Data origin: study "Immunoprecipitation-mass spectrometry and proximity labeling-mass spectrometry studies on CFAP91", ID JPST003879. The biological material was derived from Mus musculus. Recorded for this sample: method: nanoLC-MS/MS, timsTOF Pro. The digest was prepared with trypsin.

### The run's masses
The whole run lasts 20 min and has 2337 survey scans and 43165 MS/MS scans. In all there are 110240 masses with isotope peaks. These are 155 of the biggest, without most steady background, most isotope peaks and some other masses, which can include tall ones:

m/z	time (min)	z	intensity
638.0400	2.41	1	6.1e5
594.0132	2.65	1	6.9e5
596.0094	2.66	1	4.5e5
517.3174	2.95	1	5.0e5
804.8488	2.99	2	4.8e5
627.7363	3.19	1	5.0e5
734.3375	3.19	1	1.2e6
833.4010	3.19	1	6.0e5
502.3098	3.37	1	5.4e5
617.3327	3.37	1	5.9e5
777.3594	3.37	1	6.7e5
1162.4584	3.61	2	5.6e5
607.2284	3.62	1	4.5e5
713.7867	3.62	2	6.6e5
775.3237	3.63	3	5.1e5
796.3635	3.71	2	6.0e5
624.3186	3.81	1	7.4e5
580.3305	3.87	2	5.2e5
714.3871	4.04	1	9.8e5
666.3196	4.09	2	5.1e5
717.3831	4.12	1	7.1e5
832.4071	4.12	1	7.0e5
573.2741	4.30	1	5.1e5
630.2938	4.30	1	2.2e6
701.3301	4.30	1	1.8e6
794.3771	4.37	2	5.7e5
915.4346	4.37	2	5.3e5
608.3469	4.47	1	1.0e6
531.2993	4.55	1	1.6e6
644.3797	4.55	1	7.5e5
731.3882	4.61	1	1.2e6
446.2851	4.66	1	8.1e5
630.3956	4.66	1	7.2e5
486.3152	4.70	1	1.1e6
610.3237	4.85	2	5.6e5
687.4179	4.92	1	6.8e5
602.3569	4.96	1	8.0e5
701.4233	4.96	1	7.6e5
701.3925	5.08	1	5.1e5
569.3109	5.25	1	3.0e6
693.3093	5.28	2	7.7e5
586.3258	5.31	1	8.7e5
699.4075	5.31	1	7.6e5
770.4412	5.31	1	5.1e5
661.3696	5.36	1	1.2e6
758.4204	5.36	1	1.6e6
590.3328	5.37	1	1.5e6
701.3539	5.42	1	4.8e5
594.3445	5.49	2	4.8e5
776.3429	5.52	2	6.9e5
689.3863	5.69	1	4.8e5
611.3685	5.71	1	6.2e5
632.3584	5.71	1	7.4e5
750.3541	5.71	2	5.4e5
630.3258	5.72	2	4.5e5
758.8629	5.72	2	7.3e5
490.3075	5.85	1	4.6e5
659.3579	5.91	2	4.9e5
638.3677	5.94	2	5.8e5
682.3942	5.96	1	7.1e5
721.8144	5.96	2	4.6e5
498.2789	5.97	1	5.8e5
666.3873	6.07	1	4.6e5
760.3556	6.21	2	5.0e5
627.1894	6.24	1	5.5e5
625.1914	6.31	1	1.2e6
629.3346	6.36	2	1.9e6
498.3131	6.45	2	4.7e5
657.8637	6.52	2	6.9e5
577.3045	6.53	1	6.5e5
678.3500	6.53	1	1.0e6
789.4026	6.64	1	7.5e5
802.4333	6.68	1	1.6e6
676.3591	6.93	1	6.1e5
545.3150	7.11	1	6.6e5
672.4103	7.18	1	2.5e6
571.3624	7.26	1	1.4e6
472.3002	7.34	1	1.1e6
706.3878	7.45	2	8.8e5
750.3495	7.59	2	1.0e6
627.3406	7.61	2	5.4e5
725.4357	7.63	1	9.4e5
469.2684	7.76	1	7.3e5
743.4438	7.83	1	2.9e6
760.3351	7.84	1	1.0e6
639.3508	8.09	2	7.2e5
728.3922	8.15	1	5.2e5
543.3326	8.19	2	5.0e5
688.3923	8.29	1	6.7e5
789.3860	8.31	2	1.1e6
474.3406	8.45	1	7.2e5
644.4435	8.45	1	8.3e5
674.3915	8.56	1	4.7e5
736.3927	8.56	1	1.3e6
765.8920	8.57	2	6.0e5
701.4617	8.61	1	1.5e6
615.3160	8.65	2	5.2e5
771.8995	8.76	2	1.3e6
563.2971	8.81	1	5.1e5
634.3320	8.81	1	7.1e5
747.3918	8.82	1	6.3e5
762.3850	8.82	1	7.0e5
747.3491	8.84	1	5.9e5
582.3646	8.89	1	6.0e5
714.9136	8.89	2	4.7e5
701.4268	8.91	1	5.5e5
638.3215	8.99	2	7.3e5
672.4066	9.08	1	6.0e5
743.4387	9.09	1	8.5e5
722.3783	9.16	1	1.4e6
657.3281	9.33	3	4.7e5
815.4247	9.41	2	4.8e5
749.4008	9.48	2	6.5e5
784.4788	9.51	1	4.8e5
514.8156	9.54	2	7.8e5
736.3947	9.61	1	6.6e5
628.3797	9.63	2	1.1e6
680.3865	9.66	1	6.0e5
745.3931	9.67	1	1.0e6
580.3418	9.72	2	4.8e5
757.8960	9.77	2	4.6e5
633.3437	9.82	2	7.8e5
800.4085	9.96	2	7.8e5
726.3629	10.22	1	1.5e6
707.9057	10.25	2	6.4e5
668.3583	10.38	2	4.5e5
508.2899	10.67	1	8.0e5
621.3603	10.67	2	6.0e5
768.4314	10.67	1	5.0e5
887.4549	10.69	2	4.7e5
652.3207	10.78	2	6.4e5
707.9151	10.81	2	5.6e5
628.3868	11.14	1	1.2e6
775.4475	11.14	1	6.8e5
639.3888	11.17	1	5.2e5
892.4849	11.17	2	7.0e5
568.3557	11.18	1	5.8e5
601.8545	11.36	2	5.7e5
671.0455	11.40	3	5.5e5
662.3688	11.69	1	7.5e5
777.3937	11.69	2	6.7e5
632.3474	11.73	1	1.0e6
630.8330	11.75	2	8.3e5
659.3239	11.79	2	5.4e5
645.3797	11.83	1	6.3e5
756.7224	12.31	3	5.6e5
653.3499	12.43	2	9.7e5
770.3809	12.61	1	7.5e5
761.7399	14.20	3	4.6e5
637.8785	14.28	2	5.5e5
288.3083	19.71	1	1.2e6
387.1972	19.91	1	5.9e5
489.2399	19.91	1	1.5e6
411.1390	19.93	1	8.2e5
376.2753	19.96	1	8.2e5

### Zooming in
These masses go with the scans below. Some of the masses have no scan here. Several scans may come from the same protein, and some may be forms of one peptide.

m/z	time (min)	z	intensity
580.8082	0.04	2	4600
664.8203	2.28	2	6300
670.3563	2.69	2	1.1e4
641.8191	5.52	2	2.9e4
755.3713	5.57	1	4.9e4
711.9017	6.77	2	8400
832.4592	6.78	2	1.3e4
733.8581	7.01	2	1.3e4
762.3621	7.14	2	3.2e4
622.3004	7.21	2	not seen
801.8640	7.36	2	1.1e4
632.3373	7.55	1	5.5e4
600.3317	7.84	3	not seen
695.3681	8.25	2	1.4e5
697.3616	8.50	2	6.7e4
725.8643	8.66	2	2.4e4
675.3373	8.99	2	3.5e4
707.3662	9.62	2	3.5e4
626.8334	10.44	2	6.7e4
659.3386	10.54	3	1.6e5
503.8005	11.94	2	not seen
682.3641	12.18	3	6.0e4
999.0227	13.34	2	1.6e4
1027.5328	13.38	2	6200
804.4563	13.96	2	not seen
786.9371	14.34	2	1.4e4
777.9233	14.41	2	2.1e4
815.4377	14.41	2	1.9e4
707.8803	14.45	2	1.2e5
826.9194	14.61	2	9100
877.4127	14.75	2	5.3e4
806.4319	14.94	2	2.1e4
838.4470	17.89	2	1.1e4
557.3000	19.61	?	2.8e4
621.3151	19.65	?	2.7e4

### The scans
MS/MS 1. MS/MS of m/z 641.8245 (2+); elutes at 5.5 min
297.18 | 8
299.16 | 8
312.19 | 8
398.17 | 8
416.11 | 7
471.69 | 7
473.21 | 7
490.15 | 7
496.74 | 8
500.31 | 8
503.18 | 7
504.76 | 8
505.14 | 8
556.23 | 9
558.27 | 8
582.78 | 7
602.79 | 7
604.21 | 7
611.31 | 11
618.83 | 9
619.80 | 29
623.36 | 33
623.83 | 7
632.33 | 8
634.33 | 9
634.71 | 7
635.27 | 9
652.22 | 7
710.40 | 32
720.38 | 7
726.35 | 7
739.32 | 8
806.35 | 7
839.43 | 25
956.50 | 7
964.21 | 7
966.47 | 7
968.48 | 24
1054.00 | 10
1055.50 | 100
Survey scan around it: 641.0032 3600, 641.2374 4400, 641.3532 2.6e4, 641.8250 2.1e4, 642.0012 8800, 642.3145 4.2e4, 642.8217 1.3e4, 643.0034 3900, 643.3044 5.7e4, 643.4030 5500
What each peak is: y5 623.36; y6 710.40; y7 839.43; y8 968.48; y9 1055.50; b5-NH3 556.23; b7-H2O 739.32; internal-PLT 312.19
Likeliest peptide: NISEESPLTHR (prob. 99%)
Protein: PAS domain-containing serine/threonine-protein kinase (Pask, Q8CEE6)

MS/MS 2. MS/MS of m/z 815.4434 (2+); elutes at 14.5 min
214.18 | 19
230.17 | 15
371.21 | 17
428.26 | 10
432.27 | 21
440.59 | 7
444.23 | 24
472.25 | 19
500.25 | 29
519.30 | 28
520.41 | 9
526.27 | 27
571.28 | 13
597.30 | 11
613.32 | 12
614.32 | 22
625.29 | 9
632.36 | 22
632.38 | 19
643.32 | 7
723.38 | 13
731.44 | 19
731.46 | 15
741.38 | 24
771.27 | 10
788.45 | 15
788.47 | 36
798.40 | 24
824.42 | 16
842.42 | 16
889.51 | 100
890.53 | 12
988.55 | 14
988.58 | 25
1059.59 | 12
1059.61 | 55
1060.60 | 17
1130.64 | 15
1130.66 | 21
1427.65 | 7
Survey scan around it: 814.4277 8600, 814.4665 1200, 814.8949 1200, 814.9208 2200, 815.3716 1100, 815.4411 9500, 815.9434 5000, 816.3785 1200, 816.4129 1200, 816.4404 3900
What each peak is: y5 519.30; y6 632.38; y7 731.44; y8 788.47; y9 889.51; y10 988.58; y11 1059.61; y12 1130.66; b7 741.38; b8 842.42; b8-H2O 824.42
Likeliest peptide: [+57.0215]-ALEEAAVTGVLSLSGR (prob. 45%) or ALE[+57.0215]EAAVTGVLSLSGR (prob. 15%) or ALEE[+57.0215]AAVTGVLSLSGR (prob. 15%)
The peaks do not settle the modification site.
Protein: DISP complex protein LRCH3 (Lrch3, Q8BVU0), if the peptide is right

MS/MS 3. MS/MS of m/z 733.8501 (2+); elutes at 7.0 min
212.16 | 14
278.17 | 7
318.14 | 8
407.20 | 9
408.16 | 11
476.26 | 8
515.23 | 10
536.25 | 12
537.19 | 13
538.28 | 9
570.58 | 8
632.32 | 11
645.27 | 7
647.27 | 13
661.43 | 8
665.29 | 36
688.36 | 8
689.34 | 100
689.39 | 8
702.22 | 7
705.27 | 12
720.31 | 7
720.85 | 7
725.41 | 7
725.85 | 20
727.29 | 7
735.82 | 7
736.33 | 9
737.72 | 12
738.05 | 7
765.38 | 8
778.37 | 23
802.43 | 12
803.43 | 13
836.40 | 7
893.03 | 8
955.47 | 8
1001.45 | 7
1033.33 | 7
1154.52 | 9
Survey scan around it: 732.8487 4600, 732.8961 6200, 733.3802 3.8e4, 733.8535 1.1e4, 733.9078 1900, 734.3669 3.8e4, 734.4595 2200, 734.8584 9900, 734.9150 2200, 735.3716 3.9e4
What each peak is: y5 632.32; y6 689.34; y7 802.43; b6 778.37; b5-H2O 647.27; b9-H2O 1001.45
Likeliest peptide: KDYEEIGPSIC[+57.0215]R (prob. 90%)
Protein: Actin-related protein 3 (Actr3, Q99JY9)

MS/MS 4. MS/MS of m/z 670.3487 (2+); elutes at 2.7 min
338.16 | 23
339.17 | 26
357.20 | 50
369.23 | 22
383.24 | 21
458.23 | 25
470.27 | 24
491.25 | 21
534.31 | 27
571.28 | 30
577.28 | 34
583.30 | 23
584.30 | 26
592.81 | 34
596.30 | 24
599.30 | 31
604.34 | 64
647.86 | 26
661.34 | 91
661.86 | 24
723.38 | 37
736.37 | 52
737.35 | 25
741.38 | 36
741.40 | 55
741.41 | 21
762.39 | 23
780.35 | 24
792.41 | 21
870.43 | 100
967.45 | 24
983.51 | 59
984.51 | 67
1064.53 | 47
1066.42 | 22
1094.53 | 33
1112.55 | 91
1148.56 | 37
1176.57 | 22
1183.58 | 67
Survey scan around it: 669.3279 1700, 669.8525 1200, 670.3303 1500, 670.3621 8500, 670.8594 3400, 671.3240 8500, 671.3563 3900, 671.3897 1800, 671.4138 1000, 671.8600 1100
What each peak is: y5 604.34; y6 741.38; y7 870.43; y8 983.51; y9 1112.55; y10 1183.58; b4 470.27; b5 599.30; b6 736.37; b9 1064.53; y6-H2O 723.38; y10-H2O^2 583.30; b3-H2O 339.17; b10-NH3 1176.57; p-H2O^2 661.34; y8+i 984.51
Likeliest peptide: [+57.0215]-VAEIEHAEKEK (prob. 75%)
Protein: T-complex protein 1 subunit beta (Cct2, P80314), if the peptide is right

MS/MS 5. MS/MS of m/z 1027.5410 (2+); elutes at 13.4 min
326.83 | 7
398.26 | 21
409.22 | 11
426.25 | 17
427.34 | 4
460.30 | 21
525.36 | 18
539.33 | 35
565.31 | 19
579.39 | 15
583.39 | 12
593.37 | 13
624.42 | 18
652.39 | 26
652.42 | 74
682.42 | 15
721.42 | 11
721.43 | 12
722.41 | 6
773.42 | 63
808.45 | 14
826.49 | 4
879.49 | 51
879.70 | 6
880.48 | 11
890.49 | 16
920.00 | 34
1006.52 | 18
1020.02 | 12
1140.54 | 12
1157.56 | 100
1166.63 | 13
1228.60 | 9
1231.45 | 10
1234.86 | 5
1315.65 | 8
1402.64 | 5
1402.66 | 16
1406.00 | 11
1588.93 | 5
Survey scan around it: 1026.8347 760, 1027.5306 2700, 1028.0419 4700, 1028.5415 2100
What each peak is: y7 773.42; y11 1157.56; y12 1228.60; y13 1315.65; y14 1402.66; y18^2 920.00; b6 652.39; b12 1166.63; y11-NH3 1140.54; b7-H2O 721.42; b8-H2O 808.45; b9-H2O 879.49
Likeliest peptide: [+57.0215]-ASPLLLSSAPATDPTDAITR (prob. 25%)
Protein: DISP complex protein LRCH3 (Lrch3, Q8BVU0), if the peptide is right

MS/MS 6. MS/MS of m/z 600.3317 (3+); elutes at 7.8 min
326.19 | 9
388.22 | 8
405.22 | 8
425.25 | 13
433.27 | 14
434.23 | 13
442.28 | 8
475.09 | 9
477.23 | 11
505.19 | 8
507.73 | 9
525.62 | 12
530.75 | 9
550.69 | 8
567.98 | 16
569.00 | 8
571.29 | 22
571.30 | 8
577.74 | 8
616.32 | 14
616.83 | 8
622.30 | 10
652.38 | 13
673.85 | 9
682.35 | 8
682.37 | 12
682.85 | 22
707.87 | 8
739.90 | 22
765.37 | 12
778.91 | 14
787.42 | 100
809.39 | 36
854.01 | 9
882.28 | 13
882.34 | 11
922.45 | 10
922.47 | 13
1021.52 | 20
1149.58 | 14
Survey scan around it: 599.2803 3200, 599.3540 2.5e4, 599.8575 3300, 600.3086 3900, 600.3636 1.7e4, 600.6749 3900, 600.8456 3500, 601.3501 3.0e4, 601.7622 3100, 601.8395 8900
What each peak is: y4 571.29; y6 809.39; y7 922.47; y8 1021.52; y9 1149.58; y11^2 682.35; y13^2 787.42; y14^3 567.98; y10-NH3^2 616.32; y13-NH3^2 778.91; b13-H2O^2 739.90
Likeliest peptide: PKPIDVQVITHHMQR (prob. 99%)
Protein: Actin-related protein 3 (Actr3, Q99JY9)

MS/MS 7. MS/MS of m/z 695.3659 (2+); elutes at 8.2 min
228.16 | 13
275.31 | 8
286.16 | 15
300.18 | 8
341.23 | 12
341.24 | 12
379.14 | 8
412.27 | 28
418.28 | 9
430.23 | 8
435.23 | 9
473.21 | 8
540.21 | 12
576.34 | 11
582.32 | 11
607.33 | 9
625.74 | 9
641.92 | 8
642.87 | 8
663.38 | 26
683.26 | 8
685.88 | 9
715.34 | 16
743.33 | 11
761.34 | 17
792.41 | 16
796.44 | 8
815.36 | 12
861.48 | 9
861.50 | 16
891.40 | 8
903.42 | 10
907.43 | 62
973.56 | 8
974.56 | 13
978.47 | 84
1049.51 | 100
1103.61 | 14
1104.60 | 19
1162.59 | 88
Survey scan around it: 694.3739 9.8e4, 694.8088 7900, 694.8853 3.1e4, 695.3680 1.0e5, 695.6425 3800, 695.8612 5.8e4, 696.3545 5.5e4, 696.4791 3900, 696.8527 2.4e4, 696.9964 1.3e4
What each peak is: -
Likeliest peptide: no reliable match

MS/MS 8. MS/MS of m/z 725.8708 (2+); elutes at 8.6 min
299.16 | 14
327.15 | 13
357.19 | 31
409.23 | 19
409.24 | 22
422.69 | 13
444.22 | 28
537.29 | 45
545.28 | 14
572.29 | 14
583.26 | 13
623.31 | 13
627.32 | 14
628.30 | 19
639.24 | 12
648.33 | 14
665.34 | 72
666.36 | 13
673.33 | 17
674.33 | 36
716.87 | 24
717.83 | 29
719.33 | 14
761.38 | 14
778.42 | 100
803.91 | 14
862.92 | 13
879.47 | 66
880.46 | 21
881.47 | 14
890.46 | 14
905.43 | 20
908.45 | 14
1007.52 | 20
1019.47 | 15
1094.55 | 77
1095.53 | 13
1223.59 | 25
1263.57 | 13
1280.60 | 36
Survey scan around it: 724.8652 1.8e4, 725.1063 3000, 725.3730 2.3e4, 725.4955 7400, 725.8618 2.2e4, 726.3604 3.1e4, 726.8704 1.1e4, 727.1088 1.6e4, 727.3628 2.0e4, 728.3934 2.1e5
What each peak is: y4 537.29; y5 665.34; y6 778.42; y7 879.47; y8 1007.52; y9 1094.55; y10 1223.59; y11 1280.60; b6 673.33; y11-NH3 1263.57; p-H2O^2 716.87
Likeliest peptide: [+57.0215]-LGESQTLQQFSR (prob. 55%) or LGE[+57.0215]SQTLQQFSR (prob. 15%)
The peaks do not settle the modification site.
Protein: Spectrin alpha chain, non-erythrocytic 1 (Sptan1, P16546), if the peptide is right

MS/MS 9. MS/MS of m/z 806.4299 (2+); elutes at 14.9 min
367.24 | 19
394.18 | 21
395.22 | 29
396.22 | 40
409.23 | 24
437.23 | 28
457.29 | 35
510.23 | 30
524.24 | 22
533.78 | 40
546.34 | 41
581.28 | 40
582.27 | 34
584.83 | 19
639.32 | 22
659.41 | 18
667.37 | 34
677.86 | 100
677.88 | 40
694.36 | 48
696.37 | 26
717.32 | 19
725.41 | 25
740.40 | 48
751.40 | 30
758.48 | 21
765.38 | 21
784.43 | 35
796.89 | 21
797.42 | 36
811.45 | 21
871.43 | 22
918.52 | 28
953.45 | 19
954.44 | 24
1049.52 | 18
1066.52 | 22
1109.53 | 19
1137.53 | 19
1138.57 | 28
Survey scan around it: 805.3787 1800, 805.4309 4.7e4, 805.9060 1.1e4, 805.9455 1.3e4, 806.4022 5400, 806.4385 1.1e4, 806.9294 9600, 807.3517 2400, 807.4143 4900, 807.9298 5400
What each peak is: -
Likeliest peptide: unidentified

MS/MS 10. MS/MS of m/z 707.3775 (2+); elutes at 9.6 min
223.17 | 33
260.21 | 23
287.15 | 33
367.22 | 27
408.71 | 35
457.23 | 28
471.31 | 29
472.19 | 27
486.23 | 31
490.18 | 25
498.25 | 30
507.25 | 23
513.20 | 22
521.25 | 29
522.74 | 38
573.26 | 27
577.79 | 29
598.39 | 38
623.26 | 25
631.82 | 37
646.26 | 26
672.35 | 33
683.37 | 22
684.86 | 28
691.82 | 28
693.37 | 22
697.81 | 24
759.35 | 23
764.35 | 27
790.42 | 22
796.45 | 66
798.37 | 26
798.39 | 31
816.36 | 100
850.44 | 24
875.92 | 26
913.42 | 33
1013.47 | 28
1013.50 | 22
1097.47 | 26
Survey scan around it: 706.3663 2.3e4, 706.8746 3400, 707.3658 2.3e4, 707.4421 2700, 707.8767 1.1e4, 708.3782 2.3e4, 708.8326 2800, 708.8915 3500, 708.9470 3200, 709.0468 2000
What each peak is: -
Likeliest peptide: unidentified

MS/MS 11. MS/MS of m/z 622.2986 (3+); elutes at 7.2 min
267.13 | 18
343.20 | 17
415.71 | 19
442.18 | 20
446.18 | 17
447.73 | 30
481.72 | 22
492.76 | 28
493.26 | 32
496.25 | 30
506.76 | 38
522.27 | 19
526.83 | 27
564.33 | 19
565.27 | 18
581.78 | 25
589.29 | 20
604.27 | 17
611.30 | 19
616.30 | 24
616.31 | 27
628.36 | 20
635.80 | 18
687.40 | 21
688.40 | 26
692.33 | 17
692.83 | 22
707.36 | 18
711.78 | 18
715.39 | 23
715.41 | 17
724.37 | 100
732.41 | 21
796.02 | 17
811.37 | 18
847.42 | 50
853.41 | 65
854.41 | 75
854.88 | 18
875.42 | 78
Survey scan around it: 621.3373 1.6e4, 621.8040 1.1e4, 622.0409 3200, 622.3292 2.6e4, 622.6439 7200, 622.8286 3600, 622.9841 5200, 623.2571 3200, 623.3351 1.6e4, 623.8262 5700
What each peak is: y6 724.37; y7 853.41; y15^2 854.88; b6 628.36; b7 715.39; b8 875.42; b11^2 635.80; b12^2 692.33; a8 847.42; p-H2O^3 616.30; b12^2+i 692.83
Likeliest peptide: RPLGFGSC[+57.0215]HEELYSGR (prob. 99%)
Protein: DISP complex protein LRCH3 (Lrch3, Q8BVU0)

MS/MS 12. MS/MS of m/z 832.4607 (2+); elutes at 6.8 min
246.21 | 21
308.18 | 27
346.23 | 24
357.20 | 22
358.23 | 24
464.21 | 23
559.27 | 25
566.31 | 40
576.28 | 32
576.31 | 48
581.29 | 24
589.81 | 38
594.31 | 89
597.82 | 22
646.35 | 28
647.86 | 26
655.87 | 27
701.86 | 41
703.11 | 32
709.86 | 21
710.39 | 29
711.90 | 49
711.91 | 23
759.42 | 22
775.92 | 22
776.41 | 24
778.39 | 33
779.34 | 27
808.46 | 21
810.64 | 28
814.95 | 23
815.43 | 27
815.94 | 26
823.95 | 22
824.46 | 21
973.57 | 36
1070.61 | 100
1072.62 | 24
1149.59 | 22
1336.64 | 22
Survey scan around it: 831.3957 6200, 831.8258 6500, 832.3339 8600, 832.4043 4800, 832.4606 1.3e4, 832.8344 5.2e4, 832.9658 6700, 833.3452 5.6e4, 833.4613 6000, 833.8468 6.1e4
What each peak is: y9 973.57; y10 1070.61; y12^2 647.86; y13^2 711.90; y14^2 775.92; b13^2 709.86; b5-H2O 576.28; p-NH3^2 823.95
Likeliest peptide: LQQSHPLSASQIQVK (prob. 90%)
Protein: Spectrin alpha chain, non-erythrocytic 1 (Sptan1, P16546)

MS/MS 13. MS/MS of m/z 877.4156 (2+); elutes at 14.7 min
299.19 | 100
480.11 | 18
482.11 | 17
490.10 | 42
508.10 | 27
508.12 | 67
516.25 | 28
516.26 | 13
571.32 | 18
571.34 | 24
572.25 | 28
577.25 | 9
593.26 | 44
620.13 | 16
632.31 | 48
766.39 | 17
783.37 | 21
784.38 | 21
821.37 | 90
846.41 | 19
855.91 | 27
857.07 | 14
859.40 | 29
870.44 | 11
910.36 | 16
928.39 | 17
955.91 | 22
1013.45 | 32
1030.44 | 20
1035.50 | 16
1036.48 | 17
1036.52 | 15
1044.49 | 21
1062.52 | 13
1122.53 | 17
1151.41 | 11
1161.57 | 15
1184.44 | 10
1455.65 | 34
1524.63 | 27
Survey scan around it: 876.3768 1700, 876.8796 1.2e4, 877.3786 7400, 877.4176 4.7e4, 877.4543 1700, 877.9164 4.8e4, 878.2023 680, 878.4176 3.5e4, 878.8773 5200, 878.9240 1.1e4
What each peak is: -
Likeliest peptide: not identified

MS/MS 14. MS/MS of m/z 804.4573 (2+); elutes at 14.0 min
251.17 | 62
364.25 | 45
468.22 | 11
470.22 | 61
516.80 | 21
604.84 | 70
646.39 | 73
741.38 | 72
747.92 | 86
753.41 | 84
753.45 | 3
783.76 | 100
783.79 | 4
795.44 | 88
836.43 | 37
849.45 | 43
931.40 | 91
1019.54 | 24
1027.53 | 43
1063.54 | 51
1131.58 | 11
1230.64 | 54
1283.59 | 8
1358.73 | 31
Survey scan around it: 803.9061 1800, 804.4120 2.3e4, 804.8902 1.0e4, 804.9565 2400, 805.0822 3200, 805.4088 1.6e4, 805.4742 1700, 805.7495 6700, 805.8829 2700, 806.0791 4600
What each peak is: y6 646.39; y10 1131.58; y13^2 747.92; b7 849.45; b9 1019.54; p-H2O^2 795.44
Likeliest peptide: LHLLNEELGELSLK (prob. 90%)
Protein: Coiled-coil domain-containing protein 160 (Ccdc160, Q3UYG1)

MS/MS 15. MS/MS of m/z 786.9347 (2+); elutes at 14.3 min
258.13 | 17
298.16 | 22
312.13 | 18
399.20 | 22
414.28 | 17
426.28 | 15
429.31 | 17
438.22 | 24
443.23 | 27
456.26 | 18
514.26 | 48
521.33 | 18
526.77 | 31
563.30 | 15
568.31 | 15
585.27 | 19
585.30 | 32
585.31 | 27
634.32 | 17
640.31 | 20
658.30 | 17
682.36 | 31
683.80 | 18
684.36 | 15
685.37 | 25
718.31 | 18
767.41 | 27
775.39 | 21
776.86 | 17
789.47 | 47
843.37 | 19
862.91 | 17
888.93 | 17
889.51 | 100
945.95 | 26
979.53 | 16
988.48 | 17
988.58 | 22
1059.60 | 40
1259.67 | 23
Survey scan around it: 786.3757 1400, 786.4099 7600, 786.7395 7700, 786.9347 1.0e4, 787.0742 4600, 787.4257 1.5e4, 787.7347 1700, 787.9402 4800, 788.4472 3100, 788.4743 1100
What each peak is: y9 889.51; y10 988.58; y11 1059.60; y13 1259.67; b5 514.26; b6 585.30; b7 684.36; b8-H2O 767.41
Likeliest peptide: ALEEAAVTGVLSLSGR (prob. 90%)
Protein: DISP complex protein LRCH3 (Lrch3, Q8BVU0)

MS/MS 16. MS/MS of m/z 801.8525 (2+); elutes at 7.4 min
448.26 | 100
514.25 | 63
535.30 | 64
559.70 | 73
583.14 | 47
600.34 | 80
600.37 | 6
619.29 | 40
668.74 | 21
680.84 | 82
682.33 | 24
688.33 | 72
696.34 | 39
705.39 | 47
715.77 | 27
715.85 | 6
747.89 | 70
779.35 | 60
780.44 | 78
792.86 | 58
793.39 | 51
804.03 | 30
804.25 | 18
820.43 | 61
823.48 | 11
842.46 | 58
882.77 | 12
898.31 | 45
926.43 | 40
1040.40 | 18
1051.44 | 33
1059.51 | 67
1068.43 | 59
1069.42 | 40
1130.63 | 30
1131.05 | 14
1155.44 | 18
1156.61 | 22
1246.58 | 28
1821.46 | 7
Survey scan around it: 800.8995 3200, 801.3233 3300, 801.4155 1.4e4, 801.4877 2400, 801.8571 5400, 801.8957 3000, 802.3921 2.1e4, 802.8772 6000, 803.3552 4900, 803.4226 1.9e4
What each peak is: y7 705.39; y8 842.46; b8 898.31; b10 1068.43; b11 1155.44; p-H2O^2 792.86
Likeliest peptide: GD[+57.0215]DEAESHGLSPFGK (prob. 10%) or GDD[+57.0215]EAESHGLSPFGK (prob. 10%) or GDDE[+57.0215]AESHGLSPFGK (prob. 5%)
The peaks do not settle the modification site.
Protein: Dipeptidase 1 (Dpep1, P31428), if the peptide is right

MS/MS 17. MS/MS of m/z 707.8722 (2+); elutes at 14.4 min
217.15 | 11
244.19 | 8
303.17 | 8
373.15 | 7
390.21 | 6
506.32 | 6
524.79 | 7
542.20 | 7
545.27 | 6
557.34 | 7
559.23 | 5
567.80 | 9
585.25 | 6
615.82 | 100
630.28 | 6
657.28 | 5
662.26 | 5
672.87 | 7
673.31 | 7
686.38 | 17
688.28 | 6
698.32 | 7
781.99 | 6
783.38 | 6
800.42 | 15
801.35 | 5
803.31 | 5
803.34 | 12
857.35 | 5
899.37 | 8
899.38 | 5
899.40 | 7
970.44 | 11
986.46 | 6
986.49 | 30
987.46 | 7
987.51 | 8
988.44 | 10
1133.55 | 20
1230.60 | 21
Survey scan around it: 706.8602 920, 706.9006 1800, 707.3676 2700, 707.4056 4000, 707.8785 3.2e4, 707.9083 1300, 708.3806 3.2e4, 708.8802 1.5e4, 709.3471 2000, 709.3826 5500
What each peak is: y5 557.34; y6 686.38; y7 800.42; y8 986.49; y9 1133.55; y10 1230.60; y10^2 615.82; b8 987.46; y7-NH3 783.38; b8-NH3 970.44; internal-PFWNEE 803.34
Likeliest peptide: ALPFWNEEIAPK (prob. 99%)
Protein: Phosphoglycerate mutase 2 (Pgam2, O70250)

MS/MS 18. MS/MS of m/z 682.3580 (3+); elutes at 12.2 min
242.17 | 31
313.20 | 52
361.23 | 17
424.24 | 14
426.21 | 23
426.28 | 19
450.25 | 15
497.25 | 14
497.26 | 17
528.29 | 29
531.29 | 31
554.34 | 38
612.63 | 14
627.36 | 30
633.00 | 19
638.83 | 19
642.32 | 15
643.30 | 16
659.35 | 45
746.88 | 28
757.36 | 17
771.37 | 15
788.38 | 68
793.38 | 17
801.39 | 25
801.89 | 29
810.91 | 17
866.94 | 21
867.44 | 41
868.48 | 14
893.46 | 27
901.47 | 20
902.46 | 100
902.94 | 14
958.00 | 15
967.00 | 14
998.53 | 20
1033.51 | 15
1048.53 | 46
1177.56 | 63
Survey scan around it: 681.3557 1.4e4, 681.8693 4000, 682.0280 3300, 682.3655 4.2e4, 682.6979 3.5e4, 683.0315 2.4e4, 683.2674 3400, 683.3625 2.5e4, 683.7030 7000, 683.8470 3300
What each peak is: y9 1048.53; y10 1177.56; y11^2 638.83; y15^2 866.94; y16^2 902.46; b5 554.34; b8 868.48; y14-H2O^2 801.39; y14-NH3^2 801.89; y16-H2O^2 893.46; y15^2+i 867.44
Likeliest peptide: LQALQSQVEVLEQSMVDK (prob. 35%)

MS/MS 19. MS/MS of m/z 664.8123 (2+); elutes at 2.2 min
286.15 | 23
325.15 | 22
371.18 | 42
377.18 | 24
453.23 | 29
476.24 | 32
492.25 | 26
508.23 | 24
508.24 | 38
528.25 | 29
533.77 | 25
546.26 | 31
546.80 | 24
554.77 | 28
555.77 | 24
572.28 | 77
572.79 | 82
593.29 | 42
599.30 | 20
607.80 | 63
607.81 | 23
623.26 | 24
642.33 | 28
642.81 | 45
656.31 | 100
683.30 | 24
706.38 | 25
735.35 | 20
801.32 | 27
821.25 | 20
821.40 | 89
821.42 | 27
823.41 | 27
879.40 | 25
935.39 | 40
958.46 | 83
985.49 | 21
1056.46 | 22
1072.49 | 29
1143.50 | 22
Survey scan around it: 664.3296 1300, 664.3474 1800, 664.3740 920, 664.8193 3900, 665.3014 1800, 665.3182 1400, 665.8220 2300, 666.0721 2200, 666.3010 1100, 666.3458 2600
What each peak is: y4 492.25; y5 593.29; y6 706.38; y7 821.40; y8 958.46; y9 1072.49; y10^2 572.28; y11^2 607.80; b5 508.23; b6 623.26; y9-NH3^2 528.25; b9-NH3 935.39; p-NH3^2 656.31; y10^2+i 572.79
Likeliest peptide: [+57.0215]-GAANHDLTDTTR (prob. 75%)
Protein: DISP complex protein LRCH3 (Lrch3, Q8BVU0), if the peptide is right

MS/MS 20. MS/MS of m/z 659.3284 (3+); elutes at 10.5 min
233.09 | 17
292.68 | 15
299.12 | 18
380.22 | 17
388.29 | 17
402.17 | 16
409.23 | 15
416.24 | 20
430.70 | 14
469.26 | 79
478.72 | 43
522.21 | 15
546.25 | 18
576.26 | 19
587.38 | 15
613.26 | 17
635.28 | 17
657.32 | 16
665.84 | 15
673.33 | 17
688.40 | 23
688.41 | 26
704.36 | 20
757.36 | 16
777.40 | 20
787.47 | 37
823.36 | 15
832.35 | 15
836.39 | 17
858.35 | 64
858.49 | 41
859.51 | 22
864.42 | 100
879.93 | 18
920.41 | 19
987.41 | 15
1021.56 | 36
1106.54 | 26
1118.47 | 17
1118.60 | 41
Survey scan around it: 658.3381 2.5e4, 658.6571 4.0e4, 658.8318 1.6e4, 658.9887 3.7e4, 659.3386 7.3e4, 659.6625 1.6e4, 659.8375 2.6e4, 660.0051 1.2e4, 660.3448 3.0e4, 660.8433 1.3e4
What each peak is: y6 688.40; y7 787.47; y8 858.49; y9 1021.56; y10 1118.60; b7 858.35; b9 1118.47
Likeliest peptide: [+57.0215]-RPSANC[+57.0215]DPYAVTEAIVR (prob. 35%)
Protein: Glutamine synthetase (Glul, P15105), if the peptide is right

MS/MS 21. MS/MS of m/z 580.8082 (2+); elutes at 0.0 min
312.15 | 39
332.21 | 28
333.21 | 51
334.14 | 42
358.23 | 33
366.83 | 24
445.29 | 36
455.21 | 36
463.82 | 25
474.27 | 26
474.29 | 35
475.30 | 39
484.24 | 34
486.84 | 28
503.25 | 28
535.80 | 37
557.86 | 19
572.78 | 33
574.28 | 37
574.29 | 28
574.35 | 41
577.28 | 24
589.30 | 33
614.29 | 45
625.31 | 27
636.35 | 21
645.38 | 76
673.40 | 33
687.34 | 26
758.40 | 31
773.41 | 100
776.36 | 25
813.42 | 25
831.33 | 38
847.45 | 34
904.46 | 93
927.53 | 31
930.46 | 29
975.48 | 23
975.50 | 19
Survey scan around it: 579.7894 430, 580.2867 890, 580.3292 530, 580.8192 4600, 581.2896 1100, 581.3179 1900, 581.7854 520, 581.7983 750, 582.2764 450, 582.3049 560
What each peak is: y5 474.27; y8 773.41; y9 904.46; y10 975.50; b6 687.34; b7 758.40
Likeliest peptide: K[+57.0215]AMEAVAAQGK (prob. 60%) or [+57.0215]-KAMEAVAAQGK (prob. 25%)
The peaks do not settle the modification site.
Protein: Phosphoglycerate mutase 2 (Pgam2, O70250) (or a close relative)

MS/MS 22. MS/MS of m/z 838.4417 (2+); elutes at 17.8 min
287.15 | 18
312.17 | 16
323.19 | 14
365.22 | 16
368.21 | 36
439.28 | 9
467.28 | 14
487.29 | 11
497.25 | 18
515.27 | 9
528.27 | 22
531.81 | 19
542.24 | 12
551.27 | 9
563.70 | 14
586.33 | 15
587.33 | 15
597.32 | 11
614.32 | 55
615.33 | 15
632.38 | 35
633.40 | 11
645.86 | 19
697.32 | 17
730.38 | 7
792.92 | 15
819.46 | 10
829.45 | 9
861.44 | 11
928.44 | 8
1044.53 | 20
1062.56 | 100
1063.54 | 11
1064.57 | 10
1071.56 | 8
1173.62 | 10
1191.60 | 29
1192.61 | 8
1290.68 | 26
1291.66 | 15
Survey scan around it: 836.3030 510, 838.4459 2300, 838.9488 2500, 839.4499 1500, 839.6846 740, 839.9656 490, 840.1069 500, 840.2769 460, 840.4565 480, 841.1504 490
What each peak is: y3 365.22; y6 632.38; y9 1062.56; y10 1191.60; y11 1290.68; y11^2 645.86; b7 614.32; b10 1044.53; y10-H2O 1173.62; y13-NH3^2 730.38; p-H2O^2 829.45
Likeliest peptide: AAGVSVEPFWPGLFAK (prob. 90%)
Protein: Large ribosomal subunit protein P1 (Rplp1, P47955)

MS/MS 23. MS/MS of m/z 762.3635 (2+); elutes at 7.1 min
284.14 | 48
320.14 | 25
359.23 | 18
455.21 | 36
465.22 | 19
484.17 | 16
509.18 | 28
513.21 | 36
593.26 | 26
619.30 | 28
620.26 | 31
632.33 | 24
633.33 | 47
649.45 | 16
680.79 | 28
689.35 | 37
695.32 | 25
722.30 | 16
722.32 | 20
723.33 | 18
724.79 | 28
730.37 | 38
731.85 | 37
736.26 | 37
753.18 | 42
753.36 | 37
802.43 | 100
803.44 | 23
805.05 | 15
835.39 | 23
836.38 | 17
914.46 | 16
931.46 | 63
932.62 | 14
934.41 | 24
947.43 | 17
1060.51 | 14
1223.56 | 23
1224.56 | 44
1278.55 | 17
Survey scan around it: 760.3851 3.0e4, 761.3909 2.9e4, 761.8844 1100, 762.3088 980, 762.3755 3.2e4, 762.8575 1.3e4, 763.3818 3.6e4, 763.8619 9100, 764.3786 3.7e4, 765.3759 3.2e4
Relative to scan 3, the neutral mass is about 57.03 Da heavier. The peaks in common include that scan's y5, y6 and y7. Shifted by that mass: scan 3's b6 to 835.39.
What each peak is: y5 632.33; y6 689.35; y7 802.43; y8 931.46; y9 1060.51; y10 1223.56; b4 593.26; b5 722.30; b6 835.39; y8-NH3 914.46; p-H2O^2 753.36
Likeliest peptide: KD[+57.0215]YEEIGPSIC[+57.0215]R (prob. 50%) or [+57.0215]-KDYEEIGPSIC[+57.0215]R (prob. 15%) or K[+57.0215]DYEEIGPSIC[+57.0215]R (prob. 10%)
The peaks do not settle the modification site.
Protein: Actin-related protein 3 (Actr3, Q99JY9), if the peptide is right

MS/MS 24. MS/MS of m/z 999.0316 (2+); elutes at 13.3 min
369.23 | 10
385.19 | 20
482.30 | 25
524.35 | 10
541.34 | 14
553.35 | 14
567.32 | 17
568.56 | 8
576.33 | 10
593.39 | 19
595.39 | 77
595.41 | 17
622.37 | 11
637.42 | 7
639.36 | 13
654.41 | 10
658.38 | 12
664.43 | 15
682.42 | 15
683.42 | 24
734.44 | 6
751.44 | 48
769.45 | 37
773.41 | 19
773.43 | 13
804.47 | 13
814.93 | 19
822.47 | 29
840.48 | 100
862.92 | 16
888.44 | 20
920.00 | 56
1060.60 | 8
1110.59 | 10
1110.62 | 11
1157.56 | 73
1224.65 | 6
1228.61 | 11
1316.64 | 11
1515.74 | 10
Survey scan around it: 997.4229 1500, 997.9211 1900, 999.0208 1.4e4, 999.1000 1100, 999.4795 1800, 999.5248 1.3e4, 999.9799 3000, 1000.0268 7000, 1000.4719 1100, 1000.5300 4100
What each peak is: y7 773.41; y8 888.44; y11 1157.56; y12 1228.61; y15 1515.74; y16^2 814.93; y18^2 920.00; b5 482.30; b6 595.39; b7 682.42; b8 769.45; b9 840.48; b13 1224.65; b8-H2O 751.44; b9-H2O 822.47
Likeliest peptide: ASPLLLSSAPATDPTDAITR (prob. 90%)
Protein: DISP complex protein LRCH3 (Lrch3, Q8BVU0)

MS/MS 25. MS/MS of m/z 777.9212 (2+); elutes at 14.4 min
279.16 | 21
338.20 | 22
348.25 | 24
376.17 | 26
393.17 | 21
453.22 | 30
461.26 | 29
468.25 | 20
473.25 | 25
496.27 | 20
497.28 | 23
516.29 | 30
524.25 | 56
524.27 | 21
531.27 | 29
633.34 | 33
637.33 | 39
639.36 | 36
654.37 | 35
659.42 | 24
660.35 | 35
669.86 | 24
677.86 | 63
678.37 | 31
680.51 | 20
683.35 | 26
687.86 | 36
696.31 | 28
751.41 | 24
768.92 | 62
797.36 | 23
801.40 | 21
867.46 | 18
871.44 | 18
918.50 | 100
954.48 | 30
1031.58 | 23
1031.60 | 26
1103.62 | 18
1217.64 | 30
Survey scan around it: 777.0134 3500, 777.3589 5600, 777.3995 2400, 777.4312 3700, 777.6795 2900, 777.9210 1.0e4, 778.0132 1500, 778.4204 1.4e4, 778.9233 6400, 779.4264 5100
What each peak is: y8 918.50; y9 1031.60; y11 1217.64; y12^2 677.86; b4 453.22; b5 524.25; b6 637.33; b7 797.36; p-H2O^2 768.92
Likeliest peptide: SLHDALC[+57.0215]VLAQTVK (prob. 90%)
Protein: T-complex protein 1 subunit beta (Cct2, P80314)

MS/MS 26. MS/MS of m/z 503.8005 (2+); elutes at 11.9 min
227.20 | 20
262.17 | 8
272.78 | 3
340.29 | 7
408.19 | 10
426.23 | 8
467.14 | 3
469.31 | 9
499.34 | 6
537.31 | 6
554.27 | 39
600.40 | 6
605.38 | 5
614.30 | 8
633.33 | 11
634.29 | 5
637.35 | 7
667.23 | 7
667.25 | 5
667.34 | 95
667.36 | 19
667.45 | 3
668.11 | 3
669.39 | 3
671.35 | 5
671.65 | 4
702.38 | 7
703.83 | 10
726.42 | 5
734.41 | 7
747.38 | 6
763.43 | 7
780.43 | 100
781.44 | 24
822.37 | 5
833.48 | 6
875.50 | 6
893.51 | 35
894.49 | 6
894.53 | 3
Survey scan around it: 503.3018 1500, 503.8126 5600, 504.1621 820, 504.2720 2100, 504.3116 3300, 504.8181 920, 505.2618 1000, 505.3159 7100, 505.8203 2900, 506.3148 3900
What each peak is: y4 554.27; y5 667.34; y6 780.43; y7 893.51; y3-NH3 408.19; y7-H2O 875.50
Likeliest peptide: LLILEYSR (prob. 99%)
Protein: Nardilysin (Nrdc, Q8BHG1)

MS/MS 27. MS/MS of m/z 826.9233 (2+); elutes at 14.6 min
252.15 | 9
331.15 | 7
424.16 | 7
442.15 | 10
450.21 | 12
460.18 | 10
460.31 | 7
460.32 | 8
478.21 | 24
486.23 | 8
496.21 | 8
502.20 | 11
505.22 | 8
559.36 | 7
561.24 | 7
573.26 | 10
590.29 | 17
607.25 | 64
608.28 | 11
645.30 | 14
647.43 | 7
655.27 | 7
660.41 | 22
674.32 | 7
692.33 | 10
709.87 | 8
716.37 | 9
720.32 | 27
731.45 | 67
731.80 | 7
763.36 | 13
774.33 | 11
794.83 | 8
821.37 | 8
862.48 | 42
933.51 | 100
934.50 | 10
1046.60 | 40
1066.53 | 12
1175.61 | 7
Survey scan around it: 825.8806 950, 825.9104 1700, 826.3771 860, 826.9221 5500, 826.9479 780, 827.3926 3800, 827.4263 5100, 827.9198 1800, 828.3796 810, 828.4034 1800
What each peak is: y5 559.36; y6 660.41; y7 731.45; y8 862.48; y9 933.51; y10 1046.60; y13^2 709.87; b6 720.32; b4-H2O 460.18; b7-NH3 774.33; a6 692.33
Likeliest peptide: FSNEEIAMATVTALR (prob. 99%)
Protein: Fructose-bisphosphate aldolase A (Aldoa, P05064)

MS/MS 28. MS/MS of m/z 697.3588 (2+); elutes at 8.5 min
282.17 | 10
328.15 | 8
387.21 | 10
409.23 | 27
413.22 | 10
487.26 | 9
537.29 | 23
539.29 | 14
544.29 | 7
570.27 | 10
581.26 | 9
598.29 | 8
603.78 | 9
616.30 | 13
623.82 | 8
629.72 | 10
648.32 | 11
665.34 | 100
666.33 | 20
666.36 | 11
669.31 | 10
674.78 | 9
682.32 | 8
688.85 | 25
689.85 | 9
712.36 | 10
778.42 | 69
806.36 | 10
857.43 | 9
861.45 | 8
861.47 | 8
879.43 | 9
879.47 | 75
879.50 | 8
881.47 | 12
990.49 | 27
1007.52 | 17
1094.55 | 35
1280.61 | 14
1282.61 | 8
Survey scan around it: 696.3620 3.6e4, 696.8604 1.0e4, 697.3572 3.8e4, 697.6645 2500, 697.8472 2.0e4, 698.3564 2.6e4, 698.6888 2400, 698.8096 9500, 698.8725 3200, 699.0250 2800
What each peak is: y5 665.34; y6 778.42; y7 879.47; y8 1007.52; y9 1094.55; y11 1280.61; b6 616.30; b8 857.43; y5-NH3 648.32; y7-H2O 861.45; y8-NH3 990.49; y10-NH3^2 603.78; b6-H2O 598.29; b7-NH3 712.36; p-NH3^2 688.85
Likeliest peptide: LGESQTLQQFSR (prob. 99%)
Protein: Spectrin alpha chain, non-erythrocytic 1 (Sptan1, P16546)

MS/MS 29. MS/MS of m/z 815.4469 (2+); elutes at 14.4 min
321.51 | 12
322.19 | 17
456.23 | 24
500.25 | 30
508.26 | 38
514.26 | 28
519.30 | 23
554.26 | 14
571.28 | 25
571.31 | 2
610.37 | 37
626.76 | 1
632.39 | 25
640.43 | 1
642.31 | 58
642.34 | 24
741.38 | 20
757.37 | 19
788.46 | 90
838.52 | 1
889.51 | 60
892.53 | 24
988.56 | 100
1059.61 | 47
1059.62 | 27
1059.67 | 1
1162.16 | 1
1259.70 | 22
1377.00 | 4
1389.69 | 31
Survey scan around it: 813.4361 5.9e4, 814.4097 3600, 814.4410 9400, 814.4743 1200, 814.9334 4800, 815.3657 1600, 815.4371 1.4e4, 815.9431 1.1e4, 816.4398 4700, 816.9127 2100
What each peak is: y8 788.46; y9 889.51; y10 988.56; y11 1059.62; y13 1259.70; b5 571.28; b6 642.31; b7 741.38
Likeliest peptide: [+57.0215]-ALEEAAVTGVLSLSGR (prob. 30%)
Protein: DISP complex protein LRCH3 (Lrch3, Q8BVU0), if the peptide is right

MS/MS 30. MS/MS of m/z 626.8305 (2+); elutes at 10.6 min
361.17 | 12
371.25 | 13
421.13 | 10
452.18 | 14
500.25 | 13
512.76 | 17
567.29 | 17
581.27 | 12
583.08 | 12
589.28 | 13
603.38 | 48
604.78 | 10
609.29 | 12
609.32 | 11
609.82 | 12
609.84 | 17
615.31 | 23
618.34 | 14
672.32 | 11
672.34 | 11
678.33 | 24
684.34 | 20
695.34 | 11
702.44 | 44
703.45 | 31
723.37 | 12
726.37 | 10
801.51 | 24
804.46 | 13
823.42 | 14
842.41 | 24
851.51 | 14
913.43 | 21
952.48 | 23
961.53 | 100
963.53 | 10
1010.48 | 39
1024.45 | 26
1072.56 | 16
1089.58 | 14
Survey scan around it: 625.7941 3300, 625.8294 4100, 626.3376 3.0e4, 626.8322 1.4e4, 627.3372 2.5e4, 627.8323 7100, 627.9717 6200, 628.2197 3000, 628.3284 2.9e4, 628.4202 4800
What each peak is: y5 603.38; y6 702.44; y7 801.51; y8 961.53; y9 1089.58; y9-NH3 1072.56
Likeliest peptide: YQC[+57.0215]VVLTEIK (prob. 99%)
Protein: Ubiquitin-like modifier-activating enzyme 6 (Uba6, Q8C7R4)

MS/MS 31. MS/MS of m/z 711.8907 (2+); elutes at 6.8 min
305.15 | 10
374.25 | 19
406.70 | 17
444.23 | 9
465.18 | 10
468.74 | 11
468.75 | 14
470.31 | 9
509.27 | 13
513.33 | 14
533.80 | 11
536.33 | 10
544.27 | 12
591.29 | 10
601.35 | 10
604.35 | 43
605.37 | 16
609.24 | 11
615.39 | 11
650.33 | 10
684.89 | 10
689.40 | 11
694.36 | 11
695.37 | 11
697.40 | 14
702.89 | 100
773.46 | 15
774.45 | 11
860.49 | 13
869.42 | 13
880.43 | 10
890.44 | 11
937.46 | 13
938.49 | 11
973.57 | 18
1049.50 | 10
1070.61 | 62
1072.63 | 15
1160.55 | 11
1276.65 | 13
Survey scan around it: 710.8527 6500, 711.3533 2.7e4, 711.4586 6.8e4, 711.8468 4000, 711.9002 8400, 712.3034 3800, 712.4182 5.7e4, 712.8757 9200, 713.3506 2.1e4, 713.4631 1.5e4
What each peak is: y5 615.39; y7 773.46; y8 860.49; y9 973.57; y10 1070.61; y11^2 604.35; b6 650.33; b9^2 468.74; b12 1276.65; b11-NH3 1160.55; p-H2O^2 702.89
Likeliest peptide: QSHPLSASQIQVK (prob. 99%)
Protein: Spectrin alpha chain, non-erythrocytic 1 (Sptan1, P16546)

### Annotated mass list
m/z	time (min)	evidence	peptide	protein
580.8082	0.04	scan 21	K[+57.0215]AMEAVAAQGK (site uncertain)	Pgam2 (or a close relative)
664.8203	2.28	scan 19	[+57.0215]-GAANHDLTDTTR (uncertain)	Lrch3, if the peptide is right
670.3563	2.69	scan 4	[+57.0215]-VAEIEHAEKEK (uncertain)	Cct2, if the peptide is right
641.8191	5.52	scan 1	NISEESPLTHR	Pask
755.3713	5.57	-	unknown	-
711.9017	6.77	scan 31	QSHPLSASQIQVK	Sptan1
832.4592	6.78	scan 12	LQQSHPLSASQIQVK	Sptan1
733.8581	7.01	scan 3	KDYEEIGPSIC[+57.0215]R	Actr3
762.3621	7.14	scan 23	KD[+57.0215]YEEIGPSIC[+57.0215]R (uncertain)	Actr3, if the peptide is right
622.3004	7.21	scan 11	RPLGFGSC[+57.0215]HEELYSGR	Lrch3
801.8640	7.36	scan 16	GD[+57.0215]DEAESHGLSPFGK (only a guess)	Dpep1, if the peptide is right
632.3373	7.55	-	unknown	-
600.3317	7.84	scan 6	PKPIDVQVITHHMQR	Actr3
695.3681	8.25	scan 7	unknown	-
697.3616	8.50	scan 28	LGESQTLQQFSR	Sptan1
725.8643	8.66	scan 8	[+57.0215]-LGESQTLQQFSR (uncertain)	Sptan1, if the peptide is right
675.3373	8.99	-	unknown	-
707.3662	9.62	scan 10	unknown	-
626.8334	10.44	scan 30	YQC[+57.0215]VVLTEIK	Uba6
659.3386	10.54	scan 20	[+57.0215]-RPSANC[+57.0215]DPYAVTEAIVR (only a guess)	Glul, if the peptide is right
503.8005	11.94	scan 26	LLILEYSR	Nrdc
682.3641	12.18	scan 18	LQALQSQVEVLEQSMVDK (only a guess)	-
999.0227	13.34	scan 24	ASPLLLSSAPATDPTDAITR	Lrch3
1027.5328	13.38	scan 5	[+57.0215]-ASPLLLSSAPATDPTDAITR (only a guess)	Lrch3, if the peptide is right
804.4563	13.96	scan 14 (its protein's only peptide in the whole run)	LHLLNEELGELSLK	Ccdc160 (rests on one peptide)
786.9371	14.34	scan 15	ALEEAAVTGVLSLSGR	Lrch3
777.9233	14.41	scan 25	SLHDALC[+57.0215]VLAQTVK	Cct2
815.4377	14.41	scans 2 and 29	[+57.0215]-ALEEAAVTGVLSLSGR (only a guess)	Lrch3, if the peptide is right
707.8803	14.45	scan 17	ALPFWNEEIAPK	Pgam2
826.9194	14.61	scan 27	FSNEEIAMATVTALR	Aldoa
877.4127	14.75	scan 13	unknown	-
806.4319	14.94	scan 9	unknown	-
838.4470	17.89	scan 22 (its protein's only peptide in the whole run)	AAGVSVEPFWPGLFAK	Rplp1 (rests on one peptide)
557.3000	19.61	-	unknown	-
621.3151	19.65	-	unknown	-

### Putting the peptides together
- Scans 3 and 6: 2 peptides of Actin-related protein 3 (Actr3, Q99JY9). These scans cover residues 360-374 and 398-409 of its 418 residues. Scan 23 may belong here too.
- Scans 11, 15 and 24: 3 peptides of DISP complex protein LRCH3 (Lrch3, Q8BVU0). These scans cover residues 52-67, 289-304 and 624-643 of its 778 residues. Scans 2, 5, 19 and 29 may belong here too.
- Scans 12, 28 and 31: 3 peptides of Spectrin alpha chain, non-erythrocytic 1 (Sptan1, P16546). These scans cover residues 321-335 and 1547-1558 of its 2472 residues. Scan 8 may belong here too.
- Scans 17 and 21: 2 peptides of Phosphoglycerate mutase 2 (Pgam2, O70250). These scans cover residues 163-174 and 241-251 of its 253 residues. 1 of the peptides could also come from a close relative.